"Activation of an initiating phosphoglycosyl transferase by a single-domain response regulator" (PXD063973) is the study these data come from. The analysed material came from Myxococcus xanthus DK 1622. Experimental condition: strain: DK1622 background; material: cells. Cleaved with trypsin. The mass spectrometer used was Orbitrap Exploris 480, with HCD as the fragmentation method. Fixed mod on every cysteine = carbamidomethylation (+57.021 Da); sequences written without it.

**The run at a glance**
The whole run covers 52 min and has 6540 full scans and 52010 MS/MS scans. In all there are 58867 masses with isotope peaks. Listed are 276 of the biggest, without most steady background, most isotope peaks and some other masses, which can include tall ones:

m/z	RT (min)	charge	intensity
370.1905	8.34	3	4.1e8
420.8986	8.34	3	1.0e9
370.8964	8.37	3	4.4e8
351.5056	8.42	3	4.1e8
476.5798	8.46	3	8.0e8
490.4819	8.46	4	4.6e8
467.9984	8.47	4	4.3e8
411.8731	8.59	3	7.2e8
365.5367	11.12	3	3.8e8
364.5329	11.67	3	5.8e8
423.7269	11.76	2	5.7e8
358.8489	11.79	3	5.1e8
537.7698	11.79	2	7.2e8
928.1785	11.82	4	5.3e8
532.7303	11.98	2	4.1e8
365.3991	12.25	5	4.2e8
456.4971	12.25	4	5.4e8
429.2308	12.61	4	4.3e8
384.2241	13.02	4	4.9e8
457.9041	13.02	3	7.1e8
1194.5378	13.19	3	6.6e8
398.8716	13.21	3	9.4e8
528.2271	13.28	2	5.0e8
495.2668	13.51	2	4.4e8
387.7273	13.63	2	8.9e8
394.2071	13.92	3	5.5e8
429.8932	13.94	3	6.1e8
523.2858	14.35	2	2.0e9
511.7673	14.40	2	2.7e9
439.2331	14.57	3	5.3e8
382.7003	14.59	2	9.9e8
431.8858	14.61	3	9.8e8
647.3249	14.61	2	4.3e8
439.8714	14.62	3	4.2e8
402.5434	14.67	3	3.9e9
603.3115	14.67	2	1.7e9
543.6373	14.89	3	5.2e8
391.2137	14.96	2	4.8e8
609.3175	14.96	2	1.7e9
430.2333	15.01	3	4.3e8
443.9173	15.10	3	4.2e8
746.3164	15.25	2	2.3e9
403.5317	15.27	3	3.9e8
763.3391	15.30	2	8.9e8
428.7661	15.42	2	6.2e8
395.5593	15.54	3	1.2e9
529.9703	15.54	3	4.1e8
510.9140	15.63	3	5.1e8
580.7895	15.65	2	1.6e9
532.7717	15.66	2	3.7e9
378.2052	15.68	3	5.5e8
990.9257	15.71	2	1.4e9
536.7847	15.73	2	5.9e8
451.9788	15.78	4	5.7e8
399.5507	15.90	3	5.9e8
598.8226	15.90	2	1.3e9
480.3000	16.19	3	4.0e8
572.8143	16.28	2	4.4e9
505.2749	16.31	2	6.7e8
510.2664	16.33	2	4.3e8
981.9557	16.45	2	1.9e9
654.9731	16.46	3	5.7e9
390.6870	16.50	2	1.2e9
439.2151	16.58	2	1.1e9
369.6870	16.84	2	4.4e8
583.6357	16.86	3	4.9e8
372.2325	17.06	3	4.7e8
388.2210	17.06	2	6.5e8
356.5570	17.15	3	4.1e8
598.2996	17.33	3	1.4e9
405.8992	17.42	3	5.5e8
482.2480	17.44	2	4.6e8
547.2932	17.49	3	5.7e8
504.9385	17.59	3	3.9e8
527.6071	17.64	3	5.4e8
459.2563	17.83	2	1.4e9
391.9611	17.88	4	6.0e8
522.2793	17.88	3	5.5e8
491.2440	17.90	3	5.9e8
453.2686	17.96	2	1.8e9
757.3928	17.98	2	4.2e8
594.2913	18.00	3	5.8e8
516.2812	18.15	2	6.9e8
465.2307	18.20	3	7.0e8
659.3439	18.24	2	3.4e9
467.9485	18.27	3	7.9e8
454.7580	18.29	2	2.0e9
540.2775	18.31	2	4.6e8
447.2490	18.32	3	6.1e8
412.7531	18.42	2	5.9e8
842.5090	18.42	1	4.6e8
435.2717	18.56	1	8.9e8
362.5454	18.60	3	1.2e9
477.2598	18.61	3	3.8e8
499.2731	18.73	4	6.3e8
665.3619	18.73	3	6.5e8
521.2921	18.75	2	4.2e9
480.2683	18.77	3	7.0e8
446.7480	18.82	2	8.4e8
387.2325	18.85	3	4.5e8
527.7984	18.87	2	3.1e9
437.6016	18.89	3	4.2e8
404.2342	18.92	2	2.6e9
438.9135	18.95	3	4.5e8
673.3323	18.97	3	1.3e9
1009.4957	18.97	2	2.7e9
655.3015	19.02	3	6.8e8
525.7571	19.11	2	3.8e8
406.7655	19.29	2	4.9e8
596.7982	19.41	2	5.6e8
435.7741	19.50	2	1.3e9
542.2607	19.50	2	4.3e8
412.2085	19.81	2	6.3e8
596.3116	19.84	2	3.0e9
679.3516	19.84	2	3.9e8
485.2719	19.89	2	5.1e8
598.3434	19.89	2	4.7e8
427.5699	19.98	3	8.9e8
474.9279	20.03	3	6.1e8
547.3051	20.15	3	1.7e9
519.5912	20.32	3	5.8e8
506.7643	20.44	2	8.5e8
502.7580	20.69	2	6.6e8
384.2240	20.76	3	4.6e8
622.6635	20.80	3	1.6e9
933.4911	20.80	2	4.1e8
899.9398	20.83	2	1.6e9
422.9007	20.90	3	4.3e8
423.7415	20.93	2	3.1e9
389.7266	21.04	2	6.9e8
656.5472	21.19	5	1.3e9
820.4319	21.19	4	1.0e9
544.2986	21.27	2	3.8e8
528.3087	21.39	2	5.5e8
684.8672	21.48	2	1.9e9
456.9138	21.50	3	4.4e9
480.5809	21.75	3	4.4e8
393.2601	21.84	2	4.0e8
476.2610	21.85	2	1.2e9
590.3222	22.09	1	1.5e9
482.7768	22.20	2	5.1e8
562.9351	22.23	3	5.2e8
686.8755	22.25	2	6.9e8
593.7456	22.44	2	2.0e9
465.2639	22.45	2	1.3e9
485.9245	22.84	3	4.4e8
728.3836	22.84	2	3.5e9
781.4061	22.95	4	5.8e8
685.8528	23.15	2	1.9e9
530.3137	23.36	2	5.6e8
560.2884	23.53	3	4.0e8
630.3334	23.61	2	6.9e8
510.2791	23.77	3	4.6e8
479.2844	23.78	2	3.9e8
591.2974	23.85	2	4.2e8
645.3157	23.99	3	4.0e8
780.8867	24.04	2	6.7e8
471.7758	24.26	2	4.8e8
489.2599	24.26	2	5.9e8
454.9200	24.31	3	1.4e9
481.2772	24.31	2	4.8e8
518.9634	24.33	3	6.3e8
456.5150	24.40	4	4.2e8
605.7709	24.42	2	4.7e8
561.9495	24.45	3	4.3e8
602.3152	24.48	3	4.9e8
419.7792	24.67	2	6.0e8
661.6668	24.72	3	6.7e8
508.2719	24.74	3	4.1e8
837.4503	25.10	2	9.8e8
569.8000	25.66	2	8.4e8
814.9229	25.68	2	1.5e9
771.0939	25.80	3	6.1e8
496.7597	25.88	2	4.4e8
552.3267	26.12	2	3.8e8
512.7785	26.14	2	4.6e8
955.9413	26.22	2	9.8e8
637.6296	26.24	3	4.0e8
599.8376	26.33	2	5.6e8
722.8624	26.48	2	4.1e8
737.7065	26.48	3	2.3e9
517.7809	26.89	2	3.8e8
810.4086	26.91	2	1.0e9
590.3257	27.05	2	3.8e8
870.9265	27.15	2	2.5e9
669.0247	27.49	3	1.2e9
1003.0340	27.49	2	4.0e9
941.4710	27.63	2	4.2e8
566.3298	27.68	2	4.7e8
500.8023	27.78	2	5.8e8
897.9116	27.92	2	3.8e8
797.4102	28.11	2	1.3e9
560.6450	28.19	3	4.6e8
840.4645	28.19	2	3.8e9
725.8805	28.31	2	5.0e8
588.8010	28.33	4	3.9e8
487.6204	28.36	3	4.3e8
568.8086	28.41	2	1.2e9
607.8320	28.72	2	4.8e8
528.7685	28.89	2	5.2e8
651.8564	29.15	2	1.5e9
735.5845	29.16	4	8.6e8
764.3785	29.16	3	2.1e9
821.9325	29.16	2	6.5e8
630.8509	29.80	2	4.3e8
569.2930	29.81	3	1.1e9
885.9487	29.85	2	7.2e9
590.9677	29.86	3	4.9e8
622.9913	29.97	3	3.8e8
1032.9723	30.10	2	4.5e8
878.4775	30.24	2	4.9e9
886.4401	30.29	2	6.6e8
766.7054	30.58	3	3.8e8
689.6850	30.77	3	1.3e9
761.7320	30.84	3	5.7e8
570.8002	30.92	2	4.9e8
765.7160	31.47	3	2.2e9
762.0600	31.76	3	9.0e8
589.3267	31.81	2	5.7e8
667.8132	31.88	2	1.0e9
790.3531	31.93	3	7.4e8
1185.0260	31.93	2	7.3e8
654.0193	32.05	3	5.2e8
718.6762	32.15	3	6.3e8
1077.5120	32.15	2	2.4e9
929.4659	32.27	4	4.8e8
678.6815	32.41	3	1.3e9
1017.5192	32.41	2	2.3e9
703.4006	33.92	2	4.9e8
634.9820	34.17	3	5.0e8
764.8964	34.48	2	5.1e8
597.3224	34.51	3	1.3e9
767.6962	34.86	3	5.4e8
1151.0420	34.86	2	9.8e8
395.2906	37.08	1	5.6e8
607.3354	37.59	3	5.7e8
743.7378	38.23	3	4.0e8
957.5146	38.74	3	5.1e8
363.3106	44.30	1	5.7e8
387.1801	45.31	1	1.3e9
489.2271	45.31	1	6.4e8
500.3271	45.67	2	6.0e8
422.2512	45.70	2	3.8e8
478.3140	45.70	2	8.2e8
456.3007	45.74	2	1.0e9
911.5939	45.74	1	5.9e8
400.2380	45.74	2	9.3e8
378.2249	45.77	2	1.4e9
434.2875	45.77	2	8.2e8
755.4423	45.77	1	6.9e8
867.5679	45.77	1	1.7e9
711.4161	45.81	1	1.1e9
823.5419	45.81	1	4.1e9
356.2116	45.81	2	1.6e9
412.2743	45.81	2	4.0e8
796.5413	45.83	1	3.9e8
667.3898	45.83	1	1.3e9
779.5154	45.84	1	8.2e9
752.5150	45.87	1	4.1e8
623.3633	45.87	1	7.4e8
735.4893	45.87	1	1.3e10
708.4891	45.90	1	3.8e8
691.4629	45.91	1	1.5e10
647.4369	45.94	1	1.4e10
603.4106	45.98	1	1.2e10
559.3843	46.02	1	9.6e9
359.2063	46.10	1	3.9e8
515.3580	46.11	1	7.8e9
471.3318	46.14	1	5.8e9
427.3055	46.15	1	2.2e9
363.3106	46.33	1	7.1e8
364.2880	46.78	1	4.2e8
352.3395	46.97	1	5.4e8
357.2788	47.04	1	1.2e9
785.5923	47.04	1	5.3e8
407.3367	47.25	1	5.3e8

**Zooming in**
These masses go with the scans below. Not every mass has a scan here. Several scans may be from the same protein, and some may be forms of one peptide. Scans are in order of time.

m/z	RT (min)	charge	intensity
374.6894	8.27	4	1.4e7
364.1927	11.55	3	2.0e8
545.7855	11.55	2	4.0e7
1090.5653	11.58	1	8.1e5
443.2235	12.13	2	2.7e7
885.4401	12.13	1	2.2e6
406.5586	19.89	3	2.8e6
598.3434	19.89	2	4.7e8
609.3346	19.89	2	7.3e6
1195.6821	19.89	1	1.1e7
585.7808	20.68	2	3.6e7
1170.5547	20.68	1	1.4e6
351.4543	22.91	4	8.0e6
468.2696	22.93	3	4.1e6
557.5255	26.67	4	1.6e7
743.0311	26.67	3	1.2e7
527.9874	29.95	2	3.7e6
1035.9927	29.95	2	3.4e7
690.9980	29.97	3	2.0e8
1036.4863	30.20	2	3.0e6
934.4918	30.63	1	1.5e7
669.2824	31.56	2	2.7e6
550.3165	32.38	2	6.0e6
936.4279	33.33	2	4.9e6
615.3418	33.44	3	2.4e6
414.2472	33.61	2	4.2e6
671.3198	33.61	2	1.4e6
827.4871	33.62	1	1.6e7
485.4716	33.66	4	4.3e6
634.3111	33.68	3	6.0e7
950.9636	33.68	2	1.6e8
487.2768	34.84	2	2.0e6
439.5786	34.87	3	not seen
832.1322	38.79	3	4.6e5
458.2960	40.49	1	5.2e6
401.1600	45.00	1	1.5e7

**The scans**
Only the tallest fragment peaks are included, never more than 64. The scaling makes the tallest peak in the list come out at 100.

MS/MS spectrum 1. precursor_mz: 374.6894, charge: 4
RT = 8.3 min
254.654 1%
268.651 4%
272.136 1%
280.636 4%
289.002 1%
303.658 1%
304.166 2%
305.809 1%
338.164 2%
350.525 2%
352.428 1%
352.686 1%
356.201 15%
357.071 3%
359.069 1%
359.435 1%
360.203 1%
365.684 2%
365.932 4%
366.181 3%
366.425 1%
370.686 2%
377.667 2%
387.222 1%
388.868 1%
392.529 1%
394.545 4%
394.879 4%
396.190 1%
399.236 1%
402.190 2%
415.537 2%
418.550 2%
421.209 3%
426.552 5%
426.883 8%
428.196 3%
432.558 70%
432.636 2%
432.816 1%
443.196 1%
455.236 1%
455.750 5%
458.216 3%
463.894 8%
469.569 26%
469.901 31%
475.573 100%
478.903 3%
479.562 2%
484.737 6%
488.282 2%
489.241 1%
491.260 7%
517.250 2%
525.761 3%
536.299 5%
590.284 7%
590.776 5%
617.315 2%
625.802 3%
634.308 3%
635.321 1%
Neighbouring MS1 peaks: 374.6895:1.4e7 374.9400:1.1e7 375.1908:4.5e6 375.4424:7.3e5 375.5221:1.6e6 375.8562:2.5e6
Possible sequences:
- AENDRHRELEAR, 98%
Peak identities: 272.14 int DR, 304.17 y7+++, 356.20 y8+++, 387.22 y6++, 394.55 y9+++, 394.88 y9+++ 13C, 399.24 int REL, 432.56 y10+++, 455.75 y7++, 475.57 y11+++, 488.28 y4, 536.30 int HREL, 617.32 y5, 625.80 b10++

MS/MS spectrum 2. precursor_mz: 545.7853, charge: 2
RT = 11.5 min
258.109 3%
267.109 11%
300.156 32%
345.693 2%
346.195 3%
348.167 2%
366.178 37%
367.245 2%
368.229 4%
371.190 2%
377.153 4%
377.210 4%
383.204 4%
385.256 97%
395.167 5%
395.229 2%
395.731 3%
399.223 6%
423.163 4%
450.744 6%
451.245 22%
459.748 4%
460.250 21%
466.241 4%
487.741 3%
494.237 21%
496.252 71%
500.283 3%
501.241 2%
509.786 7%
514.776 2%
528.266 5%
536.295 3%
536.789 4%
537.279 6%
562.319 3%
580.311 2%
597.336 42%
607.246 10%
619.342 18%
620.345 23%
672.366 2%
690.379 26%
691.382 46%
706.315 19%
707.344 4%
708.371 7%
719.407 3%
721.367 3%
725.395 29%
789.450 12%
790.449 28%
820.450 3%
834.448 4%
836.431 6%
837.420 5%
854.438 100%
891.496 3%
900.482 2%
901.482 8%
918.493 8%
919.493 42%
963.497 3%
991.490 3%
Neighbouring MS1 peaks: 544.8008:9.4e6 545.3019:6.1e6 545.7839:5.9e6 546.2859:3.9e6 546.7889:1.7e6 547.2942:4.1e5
Possible sequences:
- VHEQPDPLR, 99%
Peak identities: 258.11 int EQ, 267.11 int HE, 348.17 b3-H2O, 366.18 b3, 367.25 y3-H2O, 368.23 y3-NH3, 385.26 y3, 395.17 int HEQ, 466.24 a4, 487.74 y8-NH3++, 494.24 b4, 496.25 y8++, 500.28 y4, 580.31 y5-NH3, 597.34 y5, 706.32 b6, 708.37 y6-NH3, 725.40 y6, 836.43 y7-H2O, 854.44 y7, 991.49 y8

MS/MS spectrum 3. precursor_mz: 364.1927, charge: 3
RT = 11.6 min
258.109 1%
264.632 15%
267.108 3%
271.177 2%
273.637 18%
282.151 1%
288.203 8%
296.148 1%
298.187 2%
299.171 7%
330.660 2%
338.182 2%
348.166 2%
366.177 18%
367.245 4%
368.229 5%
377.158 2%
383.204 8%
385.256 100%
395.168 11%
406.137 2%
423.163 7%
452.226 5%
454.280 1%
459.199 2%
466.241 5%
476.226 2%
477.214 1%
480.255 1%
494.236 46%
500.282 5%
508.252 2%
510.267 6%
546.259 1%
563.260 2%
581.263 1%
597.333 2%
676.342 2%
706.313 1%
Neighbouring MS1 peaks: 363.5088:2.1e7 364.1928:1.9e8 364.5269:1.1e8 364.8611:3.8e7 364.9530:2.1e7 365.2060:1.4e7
Same neutral mass as scan 2, in a different charge state and at about the same time. Recurring here: scan 2's b3, b4, b6, y3, y4 and y5.
Possible sequences:
- VHEQPDPLR, 99%
Peak identities: 258.11 int EQ, 267.11 int HE, 271.18 y2-NH3, 288.20 y2, 296.15 b5++, 299.17 y5++, 338.18 a3, 348.17 b3-H2O, 366.18 b3, 367.25 y3-H2O, 368.23 y3-NH3, 377.16 int HEQ-H2O, 385.26 y3, 395.17 int HEQ, 466.24 a4, 476.23 b4-H2O, 477.21 b4-NH3, 494.24 b4, 500.28 y4, 597.33 y5, 706.31 b6

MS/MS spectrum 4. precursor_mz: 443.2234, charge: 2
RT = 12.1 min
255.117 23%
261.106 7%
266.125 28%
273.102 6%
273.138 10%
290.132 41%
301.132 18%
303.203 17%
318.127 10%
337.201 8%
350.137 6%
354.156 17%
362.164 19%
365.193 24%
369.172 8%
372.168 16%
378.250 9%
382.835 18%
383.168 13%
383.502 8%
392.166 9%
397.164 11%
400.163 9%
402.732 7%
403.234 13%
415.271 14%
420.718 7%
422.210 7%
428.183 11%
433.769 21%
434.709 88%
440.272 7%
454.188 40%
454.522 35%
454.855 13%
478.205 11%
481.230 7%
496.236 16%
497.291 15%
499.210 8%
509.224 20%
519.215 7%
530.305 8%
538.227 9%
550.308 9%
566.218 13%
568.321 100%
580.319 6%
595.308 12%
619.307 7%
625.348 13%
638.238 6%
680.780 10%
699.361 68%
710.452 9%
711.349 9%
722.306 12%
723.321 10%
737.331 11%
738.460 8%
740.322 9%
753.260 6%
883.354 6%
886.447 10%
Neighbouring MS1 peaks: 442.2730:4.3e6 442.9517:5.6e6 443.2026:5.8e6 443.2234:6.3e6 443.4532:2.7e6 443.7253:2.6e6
Possible sequences:
- WMAGHVGK, 98%
Peak identities: 266.13 int AGH, 290.13 a2, 303.20 y3, 318.13 b2, 365.19 int AGHV, 397.16 int MAGH, 434.71 prec-NH3++, 568.32 y6, 699.36 y7

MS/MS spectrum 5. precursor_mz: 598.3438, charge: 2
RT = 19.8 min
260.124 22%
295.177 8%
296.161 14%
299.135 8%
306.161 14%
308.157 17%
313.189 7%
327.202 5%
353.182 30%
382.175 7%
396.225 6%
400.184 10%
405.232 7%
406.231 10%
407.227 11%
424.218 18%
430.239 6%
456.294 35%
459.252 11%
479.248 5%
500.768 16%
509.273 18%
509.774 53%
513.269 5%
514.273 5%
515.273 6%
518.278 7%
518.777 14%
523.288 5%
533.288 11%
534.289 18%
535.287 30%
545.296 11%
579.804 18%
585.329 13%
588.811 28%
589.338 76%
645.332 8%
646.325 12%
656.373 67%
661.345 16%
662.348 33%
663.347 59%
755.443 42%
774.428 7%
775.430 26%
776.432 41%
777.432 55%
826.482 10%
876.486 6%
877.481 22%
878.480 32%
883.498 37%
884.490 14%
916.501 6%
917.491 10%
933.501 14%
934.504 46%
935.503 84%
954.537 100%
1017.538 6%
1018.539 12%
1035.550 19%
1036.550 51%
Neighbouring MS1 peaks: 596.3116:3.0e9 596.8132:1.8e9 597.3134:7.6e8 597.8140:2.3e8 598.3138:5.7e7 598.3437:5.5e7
Possible sequences:
- QIAGAVAEPALR, 99%
Peak identities: 295.18 b3-H2O, 296.16 b3-NH3, 313.19 b3, 353.18 b4-NH3, 405.23 y8-NH3++, 424.22 b5-NH3, 456.29 y4, 523.29 b6-NH3, 585.33 y5, 589.34 prec-H2O++, 656.37 y6, 755.44 y7, 826.48 y8, 883.50 y9, 954.54 y10

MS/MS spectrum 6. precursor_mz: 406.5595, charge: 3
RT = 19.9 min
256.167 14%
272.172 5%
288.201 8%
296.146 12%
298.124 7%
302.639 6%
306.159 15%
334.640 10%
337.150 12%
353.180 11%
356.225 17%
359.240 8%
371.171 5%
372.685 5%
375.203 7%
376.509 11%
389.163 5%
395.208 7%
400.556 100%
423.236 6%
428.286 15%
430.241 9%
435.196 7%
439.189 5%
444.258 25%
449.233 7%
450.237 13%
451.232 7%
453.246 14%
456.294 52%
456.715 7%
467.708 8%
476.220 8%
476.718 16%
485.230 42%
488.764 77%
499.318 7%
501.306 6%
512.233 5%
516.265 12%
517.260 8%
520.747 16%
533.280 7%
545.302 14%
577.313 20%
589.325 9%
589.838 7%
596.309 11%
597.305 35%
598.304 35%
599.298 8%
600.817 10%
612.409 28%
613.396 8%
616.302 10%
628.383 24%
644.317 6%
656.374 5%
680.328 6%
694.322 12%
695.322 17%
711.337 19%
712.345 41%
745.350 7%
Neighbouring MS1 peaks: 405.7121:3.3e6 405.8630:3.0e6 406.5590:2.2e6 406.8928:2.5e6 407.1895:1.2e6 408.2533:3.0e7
Possible sequences:
- QIAGAVAEPALR with a sodium ion in place of a proton (+21.982 Da); the site is not settled, 90%
Peak identities: 288.20 y2, 353.18 b4-NH3, 359.24 y3, 400.56 prec-H2O+++, 423.24 b5-H2O, 453.25 y9++, 456.29 y4, 488.76 y10++, 545.30 y11++, 745.35 b8-NH3

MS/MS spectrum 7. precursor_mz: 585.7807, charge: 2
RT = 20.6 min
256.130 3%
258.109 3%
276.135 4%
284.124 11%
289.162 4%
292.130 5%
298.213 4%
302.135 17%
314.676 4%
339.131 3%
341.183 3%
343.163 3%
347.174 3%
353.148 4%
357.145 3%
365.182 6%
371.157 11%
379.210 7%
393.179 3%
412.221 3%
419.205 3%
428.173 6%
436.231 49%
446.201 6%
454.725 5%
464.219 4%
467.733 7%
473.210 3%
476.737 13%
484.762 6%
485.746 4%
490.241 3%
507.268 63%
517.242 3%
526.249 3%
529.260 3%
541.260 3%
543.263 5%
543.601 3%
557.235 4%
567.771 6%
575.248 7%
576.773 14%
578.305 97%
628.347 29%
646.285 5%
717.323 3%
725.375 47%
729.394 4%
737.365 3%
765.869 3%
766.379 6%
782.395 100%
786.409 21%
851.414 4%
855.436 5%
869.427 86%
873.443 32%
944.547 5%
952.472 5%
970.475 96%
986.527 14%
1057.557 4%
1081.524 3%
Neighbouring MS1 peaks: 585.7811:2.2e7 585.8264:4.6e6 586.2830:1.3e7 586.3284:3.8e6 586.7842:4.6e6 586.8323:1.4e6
Possible sequences:
- AETSGFAAGFGR, 99%
Peak identities: 276.14 int GFA, 284.12 b3-H2O, 292.13 int SGF, 302.14 b3, 347.17 int GFAA, 371.16 b4-H2O, 379.21 y3, 393.18 int TSGF, 419.21 y4-NH3, 436.23 y4, 476.74 y10-H2O++, 485.75 y10++, 490.24 y5-NH3, 507.27 y5, 541.26 y11-H2O++, 575.25 b6-H2O, 576.77 prec-H2O++, 578.31 y6, 646.29 b7-H2O, 717.32 b8-H2O, 725.38 y7, 782.40 y8, 851.41 y9-H2O, 869.43 y9, 952.47 y10-H2O, 970.48 y10

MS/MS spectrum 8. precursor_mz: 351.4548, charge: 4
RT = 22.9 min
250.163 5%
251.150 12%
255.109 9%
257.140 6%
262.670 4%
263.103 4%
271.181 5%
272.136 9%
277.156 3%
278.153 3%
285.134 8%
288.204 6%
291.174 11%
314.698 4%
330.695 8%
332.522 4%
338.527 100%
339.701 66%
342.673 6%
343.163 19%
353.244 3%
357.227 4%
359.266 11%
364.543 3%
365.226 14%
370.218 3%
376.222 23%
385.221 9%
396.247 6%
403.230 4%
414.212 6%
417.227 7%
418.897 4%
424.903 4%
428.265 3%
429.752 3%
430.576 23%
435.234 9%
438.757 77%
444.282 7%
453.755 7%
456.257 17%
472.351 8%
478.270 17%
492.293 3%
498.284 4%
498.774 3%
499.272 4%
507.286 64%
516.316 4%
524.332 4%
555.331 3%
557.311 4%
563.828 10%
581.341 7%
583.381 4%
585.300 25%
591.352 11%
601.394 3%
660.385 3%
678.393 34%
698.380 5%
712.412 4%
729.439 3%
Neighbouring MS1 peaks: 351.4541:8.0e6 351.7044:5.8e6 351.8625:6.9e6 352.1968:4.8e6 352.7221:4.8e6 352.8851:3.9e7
Possible sequences:
- LYLHFTSPIRR, 99%
Peak identities: 251.15 int LH, 257.14 int HF-CO, 262.67 y4-NH3++, 271.18 y4++, 277.16 b2, 285.13 int HF, 314.70 y5++, 338.53 y8+++, 365.23 y6++, 376.22 y9+++, 414.21 int YLH, 429.75 y7-H2O++, 430.58 y10+++, 438.76 y7++, 498.28 y8-H2O++, 498.77 y8-NH3++, 507.29 y8++, 524.33 y4-NH3, 563.83 y9++, 712.41 y6-NH3, 729.44 y6

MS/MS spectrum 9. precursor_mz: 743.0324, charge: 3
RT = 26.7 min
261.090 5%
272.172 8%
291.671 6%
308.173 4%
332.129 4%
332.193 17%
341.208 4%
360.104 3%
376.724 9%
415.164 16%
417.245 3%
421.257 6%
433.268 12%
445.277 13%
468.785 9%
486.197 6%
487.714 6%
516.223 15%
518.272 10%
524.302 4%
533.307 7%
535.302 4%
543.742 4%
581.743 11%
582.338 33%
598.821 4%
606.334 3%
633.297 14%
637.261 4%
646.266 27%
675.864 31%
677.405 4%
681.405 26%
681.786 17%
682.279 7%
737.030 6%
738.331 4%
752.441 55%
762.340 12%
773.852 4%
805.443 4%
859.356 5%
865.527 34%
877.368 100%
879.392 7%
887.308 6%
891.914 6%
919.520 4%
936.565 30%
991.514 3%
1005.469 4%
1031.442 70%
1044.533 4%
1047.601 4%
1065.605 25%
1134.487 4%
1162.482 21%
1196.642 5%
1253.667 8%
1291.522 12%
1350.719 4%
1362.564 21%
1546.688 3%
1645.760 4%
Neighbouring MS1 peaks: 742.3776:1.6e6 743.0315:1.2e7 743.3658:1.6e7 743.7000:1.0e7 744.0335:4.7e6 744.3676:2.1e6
Possible sequences:
- RDFVDEDPGMEALAVHINAK, 99%
Peak identities: 261.09 int ME, 291.67 y5++, 308.17 int AVH, 332.13 int MEA, 332.19 y3, 341.21 y6++, 360.10 int DED, 376.72 y7++, 415.16 int PGME, 421.26 int LAVH, 433.27 y8++, 445.28 y4, 468.79 y9++, 487.71 b8++, 516.22 b9++, 518.27 b4, 524.30 y10-H2O++, 533.31 y10++, 581.74 b10++, 582.34 y5, 598.82 y11++, 633.30 b5, 637.26 b11-H2O++, 646.27 b11++, 675.86 y13++, 681.41 y6, 681.79 b12++, 737.03 prec-H2O+++, 738.33 b13++, 752.44 y7, 762.34 b6, 773.85 b14++, 859.36 b7-H2O, 865.53 y8, 877.37 b7, 891.91 b16++, 936.57 y9, 1005.47 b18++, 1031.44 b9, 1047.60 y10-H2O, 1065.61 y10, 1134.49 a10, 1162.48 b10, 1196.64 y11, 1253.67 y12, 1291.52 b11, 1350.72 y13, 1362.56 b12, 1546.69 b14, 1645.76 b15

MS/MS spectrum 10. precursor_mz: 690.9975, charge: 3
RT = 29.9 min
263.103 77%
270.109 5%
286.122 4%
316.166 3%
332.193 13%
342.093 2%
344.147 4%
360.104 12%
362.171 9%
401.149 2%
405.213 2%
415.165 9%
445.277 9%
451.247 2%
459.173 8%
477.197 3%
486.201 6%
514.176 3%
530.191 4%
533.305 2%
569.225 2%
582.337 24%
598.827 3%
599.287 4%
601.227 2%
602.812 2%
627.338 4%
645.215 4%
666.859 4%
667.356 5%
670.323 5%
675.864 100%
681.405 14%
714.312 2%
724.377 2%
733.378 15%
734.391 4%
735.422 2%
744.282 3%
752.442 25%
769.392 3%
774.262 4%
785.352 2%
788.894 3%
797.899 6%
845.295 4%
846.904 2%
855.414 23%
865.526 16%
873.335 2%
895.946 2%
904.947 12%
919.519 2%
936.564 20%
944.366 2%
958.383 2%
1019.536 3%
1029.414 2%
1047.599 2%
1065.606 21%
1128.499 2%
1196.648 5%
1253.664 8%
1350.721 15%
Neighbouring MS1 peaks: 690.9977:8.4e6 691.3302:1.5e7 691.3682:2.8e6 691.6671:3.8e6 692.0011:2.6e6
Compared with scan 9, the neutral mass is about 156.10 Da lighter. Shared peaks include that scan's y9, y10, y10++, y11, y11++, y12, y13 and y13++. Moved by the same mass: scan 9's b4 to 362.17 (b3 here), b5 to 477.20 (b4 here).
Possible sequences:
- DFVDEDPGMEALAVHINAK, 99%
Peak identities: 263.10 b2, 270.11 int DPG, 286.12 int PGM, 332.19 y3, 342.09 int DED-H2O, 344.15 int VDE, 360.10 int DED, 362.17 b3, 401.15 int DPGM, 415.17 int PGME, 445.28 y4, 459.17 int VDED, 477.20 b4, 486.20 int PGMEA, 533.31 y10++, 582.34 y5, 598.83 y11++, 599.29 int PGMEAL, 627.34 y12++, 666.86 y13-H2O++, 667.36 y13-NH3++, 675.86 y13++, 681.41 y6, 724.38 y14-H2O++, 733.38 y14++, 735.42 y7-NH3, 752.44 y7, 788.89 y15-H2O++, 797.90 y15++, 846.90 y16-NH3++, 855.41 y16++, 865.53 y8, 895.95 y17-H2O++, 904.95 y17++, 936.56 y9, 1047.60 y10-H2O, 1065.61 y10, 1196.65 y11, 1253.66 y12, 1350.72 y13

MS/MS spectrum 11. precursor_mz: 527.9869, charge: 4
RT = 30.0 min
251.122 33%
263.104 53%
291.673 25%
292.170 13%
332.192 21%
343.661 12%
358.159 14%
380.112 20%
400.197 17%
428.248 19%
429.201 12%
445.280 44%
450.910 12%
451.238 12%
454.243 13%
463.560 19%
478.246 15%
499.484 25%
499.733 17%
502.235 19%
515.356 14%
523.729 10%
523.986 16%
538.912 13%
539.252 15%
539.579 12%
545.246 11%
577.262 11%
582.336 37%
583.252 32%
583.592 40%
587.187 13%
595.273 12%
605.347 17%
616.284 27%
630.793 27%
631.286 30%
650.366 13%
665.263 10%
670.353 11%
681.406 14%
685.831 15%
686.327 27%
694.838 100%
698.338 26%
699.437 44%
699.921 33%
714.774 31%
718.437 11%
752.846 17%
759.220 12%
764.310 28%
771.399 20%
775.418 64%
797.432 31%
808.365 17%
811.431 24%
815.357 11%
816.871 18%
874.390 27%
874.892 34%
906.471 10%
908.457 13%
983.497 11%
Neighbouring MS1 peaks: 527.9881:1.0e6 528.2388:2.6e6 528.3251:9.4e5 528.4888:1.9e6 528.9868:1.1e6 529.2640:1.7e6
Possible sequences:
- DFVDEDPGMEALAVHINAK plus a calcium ion in place of two protons (+37.947 Da), site not determined, 40%
Peak identities: 263.10 b2, 291.67 y5++, 332.19 y3, 428.25 y4-NH3, 445.28 y4, 450.91 y13+++, 523.73 prec-NH3++++, 582.34 y5, 583.25 y16+++, 616.28 y17+++, 681.41 y6, 759.22 b6, 808.37 y15-NH3++, 816.87 y15++, 874.39 y16++, 874.89 y16++ 13C

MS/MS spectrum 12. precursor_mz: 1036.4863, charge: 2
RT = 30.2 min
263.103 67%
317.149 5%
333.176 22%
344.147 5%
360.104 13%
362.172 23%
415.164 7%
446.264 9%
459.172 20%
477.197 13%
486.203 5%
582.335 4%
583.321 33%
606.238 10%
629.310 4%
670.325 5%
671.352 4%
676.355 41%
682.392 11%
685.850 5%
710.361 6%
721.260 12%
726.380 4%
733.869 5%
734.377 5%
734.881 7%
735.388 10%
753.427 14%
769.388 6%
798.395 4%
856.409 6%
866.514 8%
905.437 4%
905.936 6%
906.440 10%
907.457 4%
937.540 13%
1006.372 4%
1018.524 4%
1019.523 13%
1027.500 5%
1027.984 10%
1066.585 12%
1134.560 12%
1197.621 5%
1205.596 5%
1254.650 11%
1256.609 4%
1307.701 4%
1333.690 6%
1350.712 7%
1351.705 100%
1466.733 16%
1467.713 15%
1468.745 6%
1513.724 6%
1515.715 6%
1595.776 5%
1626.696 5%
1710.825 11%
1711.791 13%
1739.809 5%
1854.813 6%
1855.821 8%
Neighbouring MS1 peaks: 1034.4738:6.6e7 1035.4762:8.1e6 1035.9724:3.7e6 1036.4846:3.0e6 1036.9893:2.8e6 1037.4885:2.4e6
Relative to scan 10, this peptide measures about 0.99 Da heavier. Shared peaks include scan 10's b2, b3 and b4. Moved by the same mass: that scan's y3 to 333.18, y4 to 446.26, y5 to 583.32, y6 to 682.39, y7 to 753.43.
Possible sequences:
- DFVDEDPGMEALAVHIN(+0.98)AK, 95%
Peak identities: 263.10 b2, 333.18 y3, 344.15 int VDE, 360.10 int DED, 362.17 b3, 415.16 int PGME, 446.26 y4, 459.17 int VDED, 477.20 b4, 486.20 int PGMEA, 583.32 y5, 606.24 b5, 676.36 y13++, 682.39 y6, 721.26 b6, 733.87 y14++, 734.38 y14++ 13C, 734.88 y14++ 13C2, 735.39 y14++ 13C3, 753.43 y7, 798.40 y15++, 866.51 y8, 905.44 y17++, 905.94 y17++ 13C, 906.44 y17++ 13C2, 937.54 y9, 1006.37 b9, 1027.50 prec-H2O++, 1027.98 prec-NH3++, 1066.59 y10, 1197.62 y11, 1254.65 y12, 1333.69 y13-H2O, 1351.71 y13, 1466.73 y14, 1595.78 y15, 1626.70 b15, 1710.83 y16, 1711.79 a16, 1739.81 b16, 1854.81 b17, 1855.82 b17 13C

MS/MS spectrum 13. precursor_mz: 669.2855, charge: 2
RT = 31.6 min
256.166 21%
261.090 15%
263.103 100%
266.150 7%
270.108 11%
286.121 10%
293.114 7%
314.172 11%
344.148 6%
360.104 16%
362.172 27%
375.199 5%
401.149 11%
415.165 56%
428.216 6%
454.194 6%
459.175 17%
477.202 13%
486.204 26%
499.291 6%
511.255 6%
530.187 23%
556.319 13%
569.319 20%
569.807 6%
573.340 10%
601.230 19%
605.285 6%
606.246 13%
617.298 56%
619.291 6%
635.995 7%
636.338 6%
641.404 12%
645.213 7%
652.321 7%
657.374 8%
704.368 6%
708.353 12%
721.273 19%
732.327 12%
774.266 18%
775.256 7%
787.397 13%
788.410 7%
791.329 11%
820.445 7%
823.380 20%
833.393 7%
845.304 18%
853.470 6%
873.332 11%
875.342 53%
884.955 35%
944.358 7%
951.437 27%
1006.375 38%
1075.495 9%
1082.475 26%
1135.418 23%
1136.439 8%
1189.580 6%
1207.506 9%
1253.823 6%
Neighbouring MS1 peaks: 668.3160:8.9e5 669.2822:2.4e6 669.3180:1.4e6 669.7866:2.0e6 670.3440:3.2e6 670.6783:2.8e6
Compared with scan 10, the neutral mass is about 733.41 Da lighter. Recurring here: that scan's b2, b3 and b4. Shifted by that mass: scan 10's y13 to 617.30 (y6 here).
Possible sequences:
- DFVDEDPGMEAL, 90%
Peak identities: 263.10 b2, 270.11 int DPG, 286.12 int PGM, 314.17 y3-H2O, 344.15 int VDE, 360.10 int DED, 362.17 b3, 401.15 int DPGM, 415.17 int PGME, 459.18 int VDED, 477.20 b4, 486.20 int PGMEA, 606.25 b5, 617.30 y6, 721.27 b6, 732.33 y7, 875.34 b8, 1006.38 b9, 1135.42 b10

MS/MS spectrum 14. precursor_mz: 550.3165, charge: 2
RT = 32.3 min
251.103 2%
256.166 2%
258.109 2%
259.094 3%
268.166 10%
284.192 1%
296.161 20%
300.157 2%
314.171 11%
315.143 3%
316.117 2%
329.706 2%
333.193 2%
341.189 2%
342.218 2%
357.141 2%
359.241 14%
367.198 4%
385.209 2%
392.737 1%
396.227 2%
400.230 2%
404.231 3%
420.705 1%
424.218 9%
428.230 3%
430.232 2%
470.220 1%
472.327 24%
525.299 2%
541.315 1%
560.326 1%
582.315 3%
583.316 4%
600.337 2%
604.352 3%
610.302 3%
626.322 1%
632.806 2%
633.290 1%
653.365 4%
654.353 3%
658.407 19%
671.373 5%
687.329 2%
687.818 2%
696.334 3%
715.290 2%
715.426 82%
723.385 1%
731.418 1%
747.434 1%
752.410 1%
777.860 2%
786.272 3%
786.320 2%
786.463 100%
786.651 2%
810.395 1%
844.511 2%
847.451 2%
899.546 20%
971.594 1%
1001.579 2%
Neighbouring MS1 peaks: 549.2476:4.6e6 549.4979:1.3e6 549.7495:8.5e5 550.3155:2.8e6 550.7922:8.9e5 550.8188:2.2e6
Possible sequences:
- EAIAGWLLAR, 99%
Peak identities: 256.17 int AIA, 296.16 b3-H2O, 314.17 b3, 315.14 int AGW, 329.71 y5++, 342.22 y3-NH3, 359.24 y3, 367.20 b4-H2O, 385.21 b4, 424.22 b5-H2O, 428.23 int IAGW, 472.33 y4, 541.32 prec-H2O++, 610.30 b6-H2O, 658.41 y5, 715.43 y6, 723.39 b7-H2O, 786.46 y7, 899.55 y8

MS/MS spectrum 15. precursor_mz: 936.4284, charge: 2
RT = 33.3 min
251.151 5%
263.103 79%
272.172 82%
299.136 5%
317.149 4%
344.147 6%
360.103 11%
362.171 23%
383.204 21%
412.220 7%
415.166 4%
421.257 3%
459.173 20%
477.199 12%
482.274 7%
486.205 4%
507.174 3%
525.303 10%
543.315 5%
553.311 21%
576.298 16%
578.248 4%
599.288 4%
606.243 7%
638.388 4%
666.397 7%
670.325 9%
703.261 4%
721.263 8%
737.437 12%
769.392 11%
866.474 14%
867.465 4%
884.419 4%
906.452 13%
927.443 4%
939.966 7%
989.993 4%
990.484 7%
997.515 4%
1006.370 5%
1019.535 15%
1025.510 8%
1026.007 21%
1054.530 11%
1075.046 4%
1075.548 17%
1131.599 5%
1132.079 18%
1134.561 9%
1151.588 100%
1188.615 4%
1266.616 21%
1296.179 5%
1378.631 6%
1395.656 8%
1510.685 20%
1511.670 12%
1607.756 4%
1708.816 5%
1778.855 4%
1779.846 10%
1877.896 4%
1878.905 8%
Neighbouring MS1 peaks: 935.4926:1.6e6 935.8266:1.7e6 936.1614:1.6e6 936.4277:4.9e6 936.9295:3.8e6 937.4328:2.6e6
Against scan 10, this peptide measures about 199.13 Da lighter. The peaks in common include scan 10's b2, b3 and b4. Shifted by that mass: scan 10's y5 to 383.20 (y3 here), y6 to 482.27 (y4 here), y7 to 553.31 (y5 here), y8 to 666.40 (y6 here), y9 to 737.44 (y7 here).
Possible sequences:
- DFVDEDPGMEALAVHIN, 99%
Peak identities: 251.15 int HI, 263.10 b2, 344.15 int VDE, 360.10 int DED, 362.17 b3, 383.20 y3, 415.17 int PGME, 421.26 int LAVH, 459.17 int VDED, 477.20 b4, 482.27 y4, 486.21 int PGMEA, 553.31 y5, 576.30 y11++, 578.25 a5, 599.29 int PGMEAL, 606.24 b5, 666.40 y6, 703.26 b6-H2O, 721.26 b6, 737.44 y7, 866.47 y8, 997.52 y9, 1054.53 y10, 1134.56 y11-NH3, 1151.59 y11, 1266.62 y12, 1378.63 y13-NH3, 1395.66 y13, 1510.69 y14

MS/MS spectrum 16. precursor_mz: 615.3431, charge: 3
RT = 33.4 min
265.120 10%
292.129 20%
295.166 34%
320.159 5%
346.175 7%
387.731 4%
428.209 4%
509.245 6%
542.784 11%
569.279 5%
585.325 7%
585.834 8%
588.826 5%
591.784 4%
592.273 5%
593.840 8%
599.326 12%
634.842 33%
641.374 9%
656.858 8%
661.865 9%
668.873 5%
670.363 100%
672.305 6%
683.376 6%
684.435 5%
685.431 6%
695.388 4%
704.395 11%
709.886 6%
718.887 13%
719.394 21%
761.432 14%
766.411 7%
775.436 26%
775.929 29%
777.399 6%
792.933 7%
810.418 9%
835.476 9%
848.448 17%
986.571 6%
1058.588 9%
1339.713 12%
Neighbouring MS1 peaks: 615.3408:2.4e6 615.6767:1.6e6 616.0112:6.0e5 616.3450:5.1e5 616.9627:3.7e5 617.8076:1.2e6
Possible sequences:
- YTVKPGPHFGLAAPLYL, 90%
Peak identities: 265.12 b2, 295.17 y2, 346.18 b3-H2O, 542.78 b10++, 599.33 b11++, 634.84 b12++, 670.36 b13++, 709.89 b14-H2O++, 718.89 b14++, 719.39 b14++ 13C, 775.44 b15++, 848.45 b16-NH3++, 1339.71 b13

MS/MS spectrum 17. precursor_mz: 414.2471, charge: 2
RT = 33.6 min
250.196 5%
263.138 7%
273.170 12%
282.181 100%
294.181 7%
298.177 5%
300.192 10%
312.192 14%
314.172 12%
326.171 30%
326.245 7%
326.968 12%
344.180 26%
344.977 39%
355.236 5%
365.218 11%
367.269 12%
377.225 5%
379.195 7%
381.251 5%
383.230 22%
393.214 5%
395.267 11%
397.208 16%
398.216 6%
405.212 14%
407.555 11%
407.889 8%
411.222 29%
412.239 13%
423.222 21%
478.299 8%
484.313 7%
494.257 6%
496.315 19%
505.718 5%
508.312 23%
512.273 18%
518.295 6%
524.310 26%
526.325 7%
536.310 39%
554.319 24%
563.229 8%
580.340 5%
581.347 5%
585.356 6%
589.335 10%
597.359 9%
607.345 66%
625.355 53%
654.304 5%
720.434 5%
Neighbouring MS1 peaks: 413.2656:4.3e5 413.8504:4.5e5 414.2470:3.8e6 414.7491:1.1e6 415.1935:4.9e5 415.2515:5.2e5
Possible sequences:
- ELTPLALA, 98%
Peak identities: 282.18 int PLA, 294.18 int LTP-H2O, 312.19 int LTP, 326.17 b3-H2O, 344.18 b3, 383.23 int TPLA, 395.27 int PLAL, 423.22 b4-H2O, 484.31 y5, 526.33 a5, 536.31 b5-H2O, 554.32 b5, 585.36 y6, 597.36 a6, 607.35 b6-H2O, 625.36 b6, 720.43 b7-H2O

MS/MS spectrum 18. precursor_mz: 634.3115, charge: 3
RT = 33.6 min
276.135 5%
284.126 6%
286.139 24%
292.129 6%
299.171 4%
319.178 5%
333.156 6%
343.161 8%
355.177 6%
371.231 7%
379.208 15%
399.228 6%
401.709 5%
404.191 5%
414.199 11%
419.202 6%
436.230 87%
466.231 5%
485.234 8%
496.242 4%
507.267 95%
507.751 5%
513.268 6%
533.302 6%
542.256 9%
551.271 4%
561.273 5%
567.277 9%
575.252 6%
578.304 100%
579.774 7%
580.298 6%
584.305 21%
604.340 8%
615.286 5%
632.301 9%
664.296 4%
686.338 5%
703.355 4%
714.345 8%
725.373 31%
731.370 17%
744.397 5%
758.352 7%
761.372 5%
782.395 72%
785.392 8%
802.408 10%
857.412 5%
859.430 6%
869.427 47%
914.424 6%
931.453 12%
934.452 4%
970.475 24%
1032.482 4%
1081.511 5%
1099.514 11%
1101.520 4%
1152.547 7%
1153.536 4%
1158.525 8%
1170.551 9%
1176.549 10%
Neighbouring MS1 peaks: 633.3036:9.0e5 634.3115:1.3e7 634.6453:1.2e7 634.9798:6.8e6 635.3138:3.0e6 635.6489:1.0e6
Against scan 7, this peptide measures about 730.37 Da heavier. Recurring here: that scan's y3, y4, y5, y6, y7, y8, y9 and y10.
Possible sequences:
- VADLNAFAETSGFAAGFGR, 99%
Peak identities: 276.14 int GFA, 286.14 b3, 292.13 int SGF, 299.17 int LNA, 333.16 int NAF, 343.16 int DLN, 371.23 a4, 379.21 y3, 399.23 b4, 404.19 int NAFA, 414.20 int ADLN, 419.20 y4-NH3, 436.23 y4, 496.24 b5-NH3, 507.27 y5, 513.27 b5, 561.27 y6-NH3, 567.28 b6-NH3, 578.30 y6, 584.31 b6, 714.35 b7-NH3, 725.37 y7, 731.37 b7, 782.40 y8, 785.39 b8-NH3, 802.41 b8, 869.43 y9, 914.42 b9-NH3, 931.45 b9, 970.48 y10, 1081.51 y11-H2O, 1099.51 y11, 1101.52 b11-H2O, 1152.55 y12-H2O, 1153.54 y12-NH3, 1170.55 y12, 1176.55 b12

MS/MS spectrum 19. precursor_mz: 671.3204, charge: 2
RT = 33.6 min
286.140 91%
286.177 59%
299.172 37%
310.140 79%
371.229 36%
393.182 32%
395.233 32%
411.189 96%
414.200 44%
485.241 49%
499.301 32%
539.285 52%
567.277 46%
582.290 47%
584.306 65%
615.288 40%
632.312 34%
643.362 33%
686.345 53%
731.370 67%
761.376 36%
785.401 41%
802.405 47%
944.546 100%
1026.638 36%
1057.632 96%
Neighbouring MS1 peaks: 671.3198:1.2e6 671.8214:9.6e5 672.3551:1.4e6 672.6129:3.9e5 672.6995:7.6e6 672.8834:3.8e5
Against scan 18, this peptide measures about 559.29 Da lighter. Shared peaks include scan 18's b3, b6, b7 and b8. Shifted by that mass: scan 18's y9 to 310.14 (y3 here), y10 to 411.19 (y4 here).
Possible sequences:
- VADLNAFAETSGF, 99%
Peak identities: 286.14 b3, 299.17 int LNA, 310.14 y3, 393.18 y4-H2O, 411.19 y4, 414.20 int ADLN, 567.28 b6-NH3, 584.31 b6, 731.37 b7, 802.41 b8

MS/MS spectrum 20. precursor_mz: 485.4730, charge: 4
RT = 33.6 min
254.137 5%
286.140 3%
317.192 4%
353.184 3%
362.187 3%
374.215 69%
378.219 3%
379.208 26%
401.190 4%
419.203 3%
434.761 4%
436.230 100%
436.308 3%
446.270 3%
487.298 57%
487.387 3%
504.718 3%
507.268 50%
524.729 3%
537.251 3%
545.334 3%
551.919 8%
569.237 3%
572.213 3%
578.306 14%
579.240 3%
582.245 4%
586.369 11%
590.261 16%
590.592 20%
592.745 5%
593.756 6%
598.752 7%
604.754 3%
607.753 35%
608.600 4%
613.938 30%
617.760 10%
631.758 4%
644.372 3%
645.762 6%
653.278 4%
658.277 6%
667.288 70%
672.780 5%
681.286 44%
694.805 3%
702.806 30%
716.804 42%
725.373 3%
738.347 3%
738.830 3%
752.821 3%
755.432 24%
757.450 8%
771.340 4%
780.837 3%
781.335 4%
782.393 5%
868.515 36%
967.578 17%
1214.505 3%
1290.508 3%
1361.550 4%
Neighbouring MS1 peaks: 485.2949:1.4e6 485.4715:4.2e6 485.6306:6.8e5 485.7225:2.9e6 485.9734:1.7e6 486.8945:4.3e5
Compared with scan 18, the neutral mass is about 37.95 Da heavier. Recurring here: that scan's b3, y3, y4, y5, y6, y7 and y8. Shifted by that mass: that scan's b12 to 1214.51.
Possible sequences:
- VADLNAFAETSGFAAGFGR with a calcium ion in place of two protons (+37.947 Da) (unlocalised), 90%
Peak identities: 254.14 y5++, 286.14 b3, 362.19 y3-NH3, 379.21 y3, 419.20 y4-NH3, 436.23 y4, 507.27 y5, 569.24 y11++, 578.31 y6, 604.75 y12++, 725.37 y7, 782.39 y8, 1214.51 b12

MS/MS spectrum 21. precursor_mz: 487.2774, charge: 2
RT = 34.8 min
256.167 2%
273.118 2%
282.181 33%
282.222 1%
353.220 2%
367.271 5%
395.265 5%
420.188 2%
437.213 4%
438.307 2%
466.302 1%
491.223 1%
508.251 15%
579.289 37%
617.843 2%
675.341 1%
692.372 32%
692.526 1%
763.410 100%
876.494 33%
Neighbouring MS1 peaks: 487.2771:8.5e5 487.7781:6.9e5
Possible sequences:
- PLALAAFDR, 99%
Peak identities: 256.17 int ALA, 273.12 y2-NH3, 282.18 b3, 367.27 a4, 395.27 b4, 420.19 y3-NH3, 437.21 y3, 438.31 a5, 466.30 b5, 491.22 y4-NH3, 508.25 y4, 579.29 y5, 675.34 y6-NH3, 692.37 y6, 763.41 y7, 876.49 y8

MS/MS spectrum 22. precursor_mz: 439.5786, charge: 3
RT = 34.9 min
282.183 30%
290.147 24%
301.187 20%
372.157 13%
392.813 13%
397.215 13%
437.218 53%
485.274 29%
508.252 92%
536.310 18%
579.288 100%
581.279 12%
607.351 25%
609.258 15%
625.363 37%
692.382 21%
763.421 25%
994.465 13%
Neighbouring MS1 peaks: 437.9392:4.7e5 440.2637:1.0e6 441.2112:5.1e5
Compared with scan 21, the neutral mass is about 343.17 Da heavier. Shared peaks include that scan's y3, y4, y5, y6 and y7. Moved by the same mass: scan 21's b3 to 625.36 (b6 here).
Possible sequences:
- ELTPLALAAFDR, 99%
Peak identities: 282.18 int PLA, 290.15 y2, 437.22 y3, 508.25 y4, 536.31 b5-H2O, 579.29 y5, 607.35 b6-H2O, 625.36 b6, 692.38 y6, 763.42 y7

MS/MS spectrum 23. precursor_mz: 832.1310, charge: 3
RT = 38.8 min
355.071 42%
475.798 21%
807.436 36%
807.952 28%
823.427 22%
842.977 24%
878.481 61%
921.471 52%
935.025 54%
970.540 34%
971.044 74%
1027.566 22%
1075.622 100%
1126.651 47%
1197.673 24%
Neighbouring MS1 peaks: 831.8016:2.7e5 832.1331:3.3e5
Possible sequences:
- ELTPLALAAFDRQIAGAVAEPALR picked at isotope +1, 90%
Peak identities: 807.44 y15++, 878.48 y17++, 935.03 y18++, 970.54 y19++, 971.04 y19++ 13C, 1027.57 b10, 1075.62 y21++

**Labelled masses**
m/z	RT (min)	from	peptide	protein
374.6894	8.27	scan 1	AENDRHRELEAR	exoribonuclease II (Q1DGB6)
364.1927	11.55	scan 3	VHEQPDPLR	exoribonuclease II (Q1DGB6)
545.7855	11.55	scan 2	VHEQPDPLR	exoribonuclease II (Q1DGB6)
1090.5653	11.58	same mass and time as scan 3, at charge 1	VHEQPDPLR	exoribonuclease II (Q1DGB6)
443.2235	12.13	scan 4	WMAGHVGK	exoribonuclease II (Q1DGB6)
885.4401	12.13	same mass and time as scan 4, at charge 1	WMAGHVGK	exoribonuclease II (Q1DGB6)
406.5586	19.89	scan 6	QIAGAVAEPALR + a sodium ion in place of a proton (+21.982 Da) (site open)	exoribonuclease II (Q1DGB6)
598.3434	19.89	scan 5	QIAGAVAEPALR	exoribonuclease II (Q1DGB6)
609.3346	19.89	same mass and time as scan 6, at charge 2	QIAGAVAEPALR, carrying a sodium ion in place of a proton (+21.982 Da) at an undetermined site	exoribonuclease II (Q1DGB6)
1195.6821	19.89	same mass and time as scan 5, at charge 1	QIAGAVAEPALR	exoribonuclease II (Q1DGB6)
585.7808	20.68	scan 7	AETSGFAAGFGR	exoribonuclease II (Q1DGB6)
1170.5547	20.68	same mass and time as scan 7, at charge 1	AETSGFAAGFGR	exoribonuclease II (Q1DGB6)
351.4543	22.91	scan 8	LYLHFTSPIRR	exoribonuclease II (Q1DGB6)
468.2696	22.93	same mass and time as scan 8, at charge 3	LYLHFTSPIRR	exoribonuclease II (Q1DGB6)
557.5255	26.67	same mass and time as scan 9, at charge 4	RDFVDEDPGMEALAVHINAK	exoribonuclease II (Q1DGB6)
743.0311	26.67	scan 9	RDFVDEDPGMEALAVHINAK	exoribonuclease II (Q1DGB6)
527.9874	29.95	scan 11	DFVDEDPGMEALAVHINAK with a calcium ion in place of two protons (+37.947 Da) (unlocalised) (only a guess)	exoribonuclease II (Q1DGB6), if the peptide is right
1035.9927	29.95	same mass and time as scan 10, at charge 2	DFVDEDPGMEALAVHINAK	exoribonuclease II (Q1DGB6)
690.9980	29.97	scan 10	DFVDEDPGMEALAVHINAK	exoribonuclease II (Q1DGB6)
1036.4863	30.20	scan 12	DFVDEDPGMEALAVHIN(+0.98)AK	exoribonuclease II (Q1DGB6)
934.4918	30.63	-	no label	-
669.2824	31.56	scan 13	DFVDEDPGMEAL	exoribonuclease II (Q1DGB6)
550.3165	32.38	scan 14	EAIAGWLLAR	exoribonuclease II (Q1DGB6)
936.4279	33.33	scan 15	DFVDEDPGMEALAVHIN	exoribonuclease II (Q1DGB6)
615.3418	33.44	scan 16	YTVKPGPHFGLAAPLYL	exoribonuclease II (Q1DGB6)
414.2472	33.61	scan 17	ELTPLALA	exoribonuclease II (Q1DGB6)
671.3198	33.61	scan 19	VADLNAFAETSGF	exoribonuclease II (Q1DGB6)
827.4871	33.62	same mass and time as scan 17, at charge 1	ELTPLALA	exoribonuclease II (Q1DGB6)
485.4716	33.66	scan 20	VADLNAFAETSGFAAGFGR and a calcium ion in place of two protons (+37.947 Da), position not fixed by the fragments	exoribonuclease II (Q1DGB6)
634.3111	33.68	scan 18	VADLNAFAETSGFAAGFGR	exoribonuclease II (Q1DGB6)
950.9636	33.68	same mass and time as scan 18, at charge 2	VADLNAFAETSGFAAGFGR	exoribonuclease II (Q1DGB6)
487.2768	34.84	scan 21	PLALAAFDR	exoribonuclease II (Q1DGB6)
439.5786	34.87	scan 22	ELTPLALAAFDR	exoribonuclease II (Q1DGB6)
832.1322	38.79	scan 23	ELTPLALAAFDRQIAGAVAEPALR picked at isotope +1	exoribonuclease II (Q1DGB6)
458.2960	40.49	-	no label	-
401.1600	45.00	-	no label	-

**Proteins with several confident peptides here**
- Scans 1, 2, 3, 4, 5, 6, 7, 8, 9, 10, 12, 13, 14, 15, 16, 17, 18, 19, 20, 21, 22 and 23: 18 peptides of exoribonuclease II (MXAN_0024, Q1DGB6). These scans cover residues 385-394, 402-453, 465-489, 507-526 and 533-552 of its 631 residues. Scan 11 may belong here too.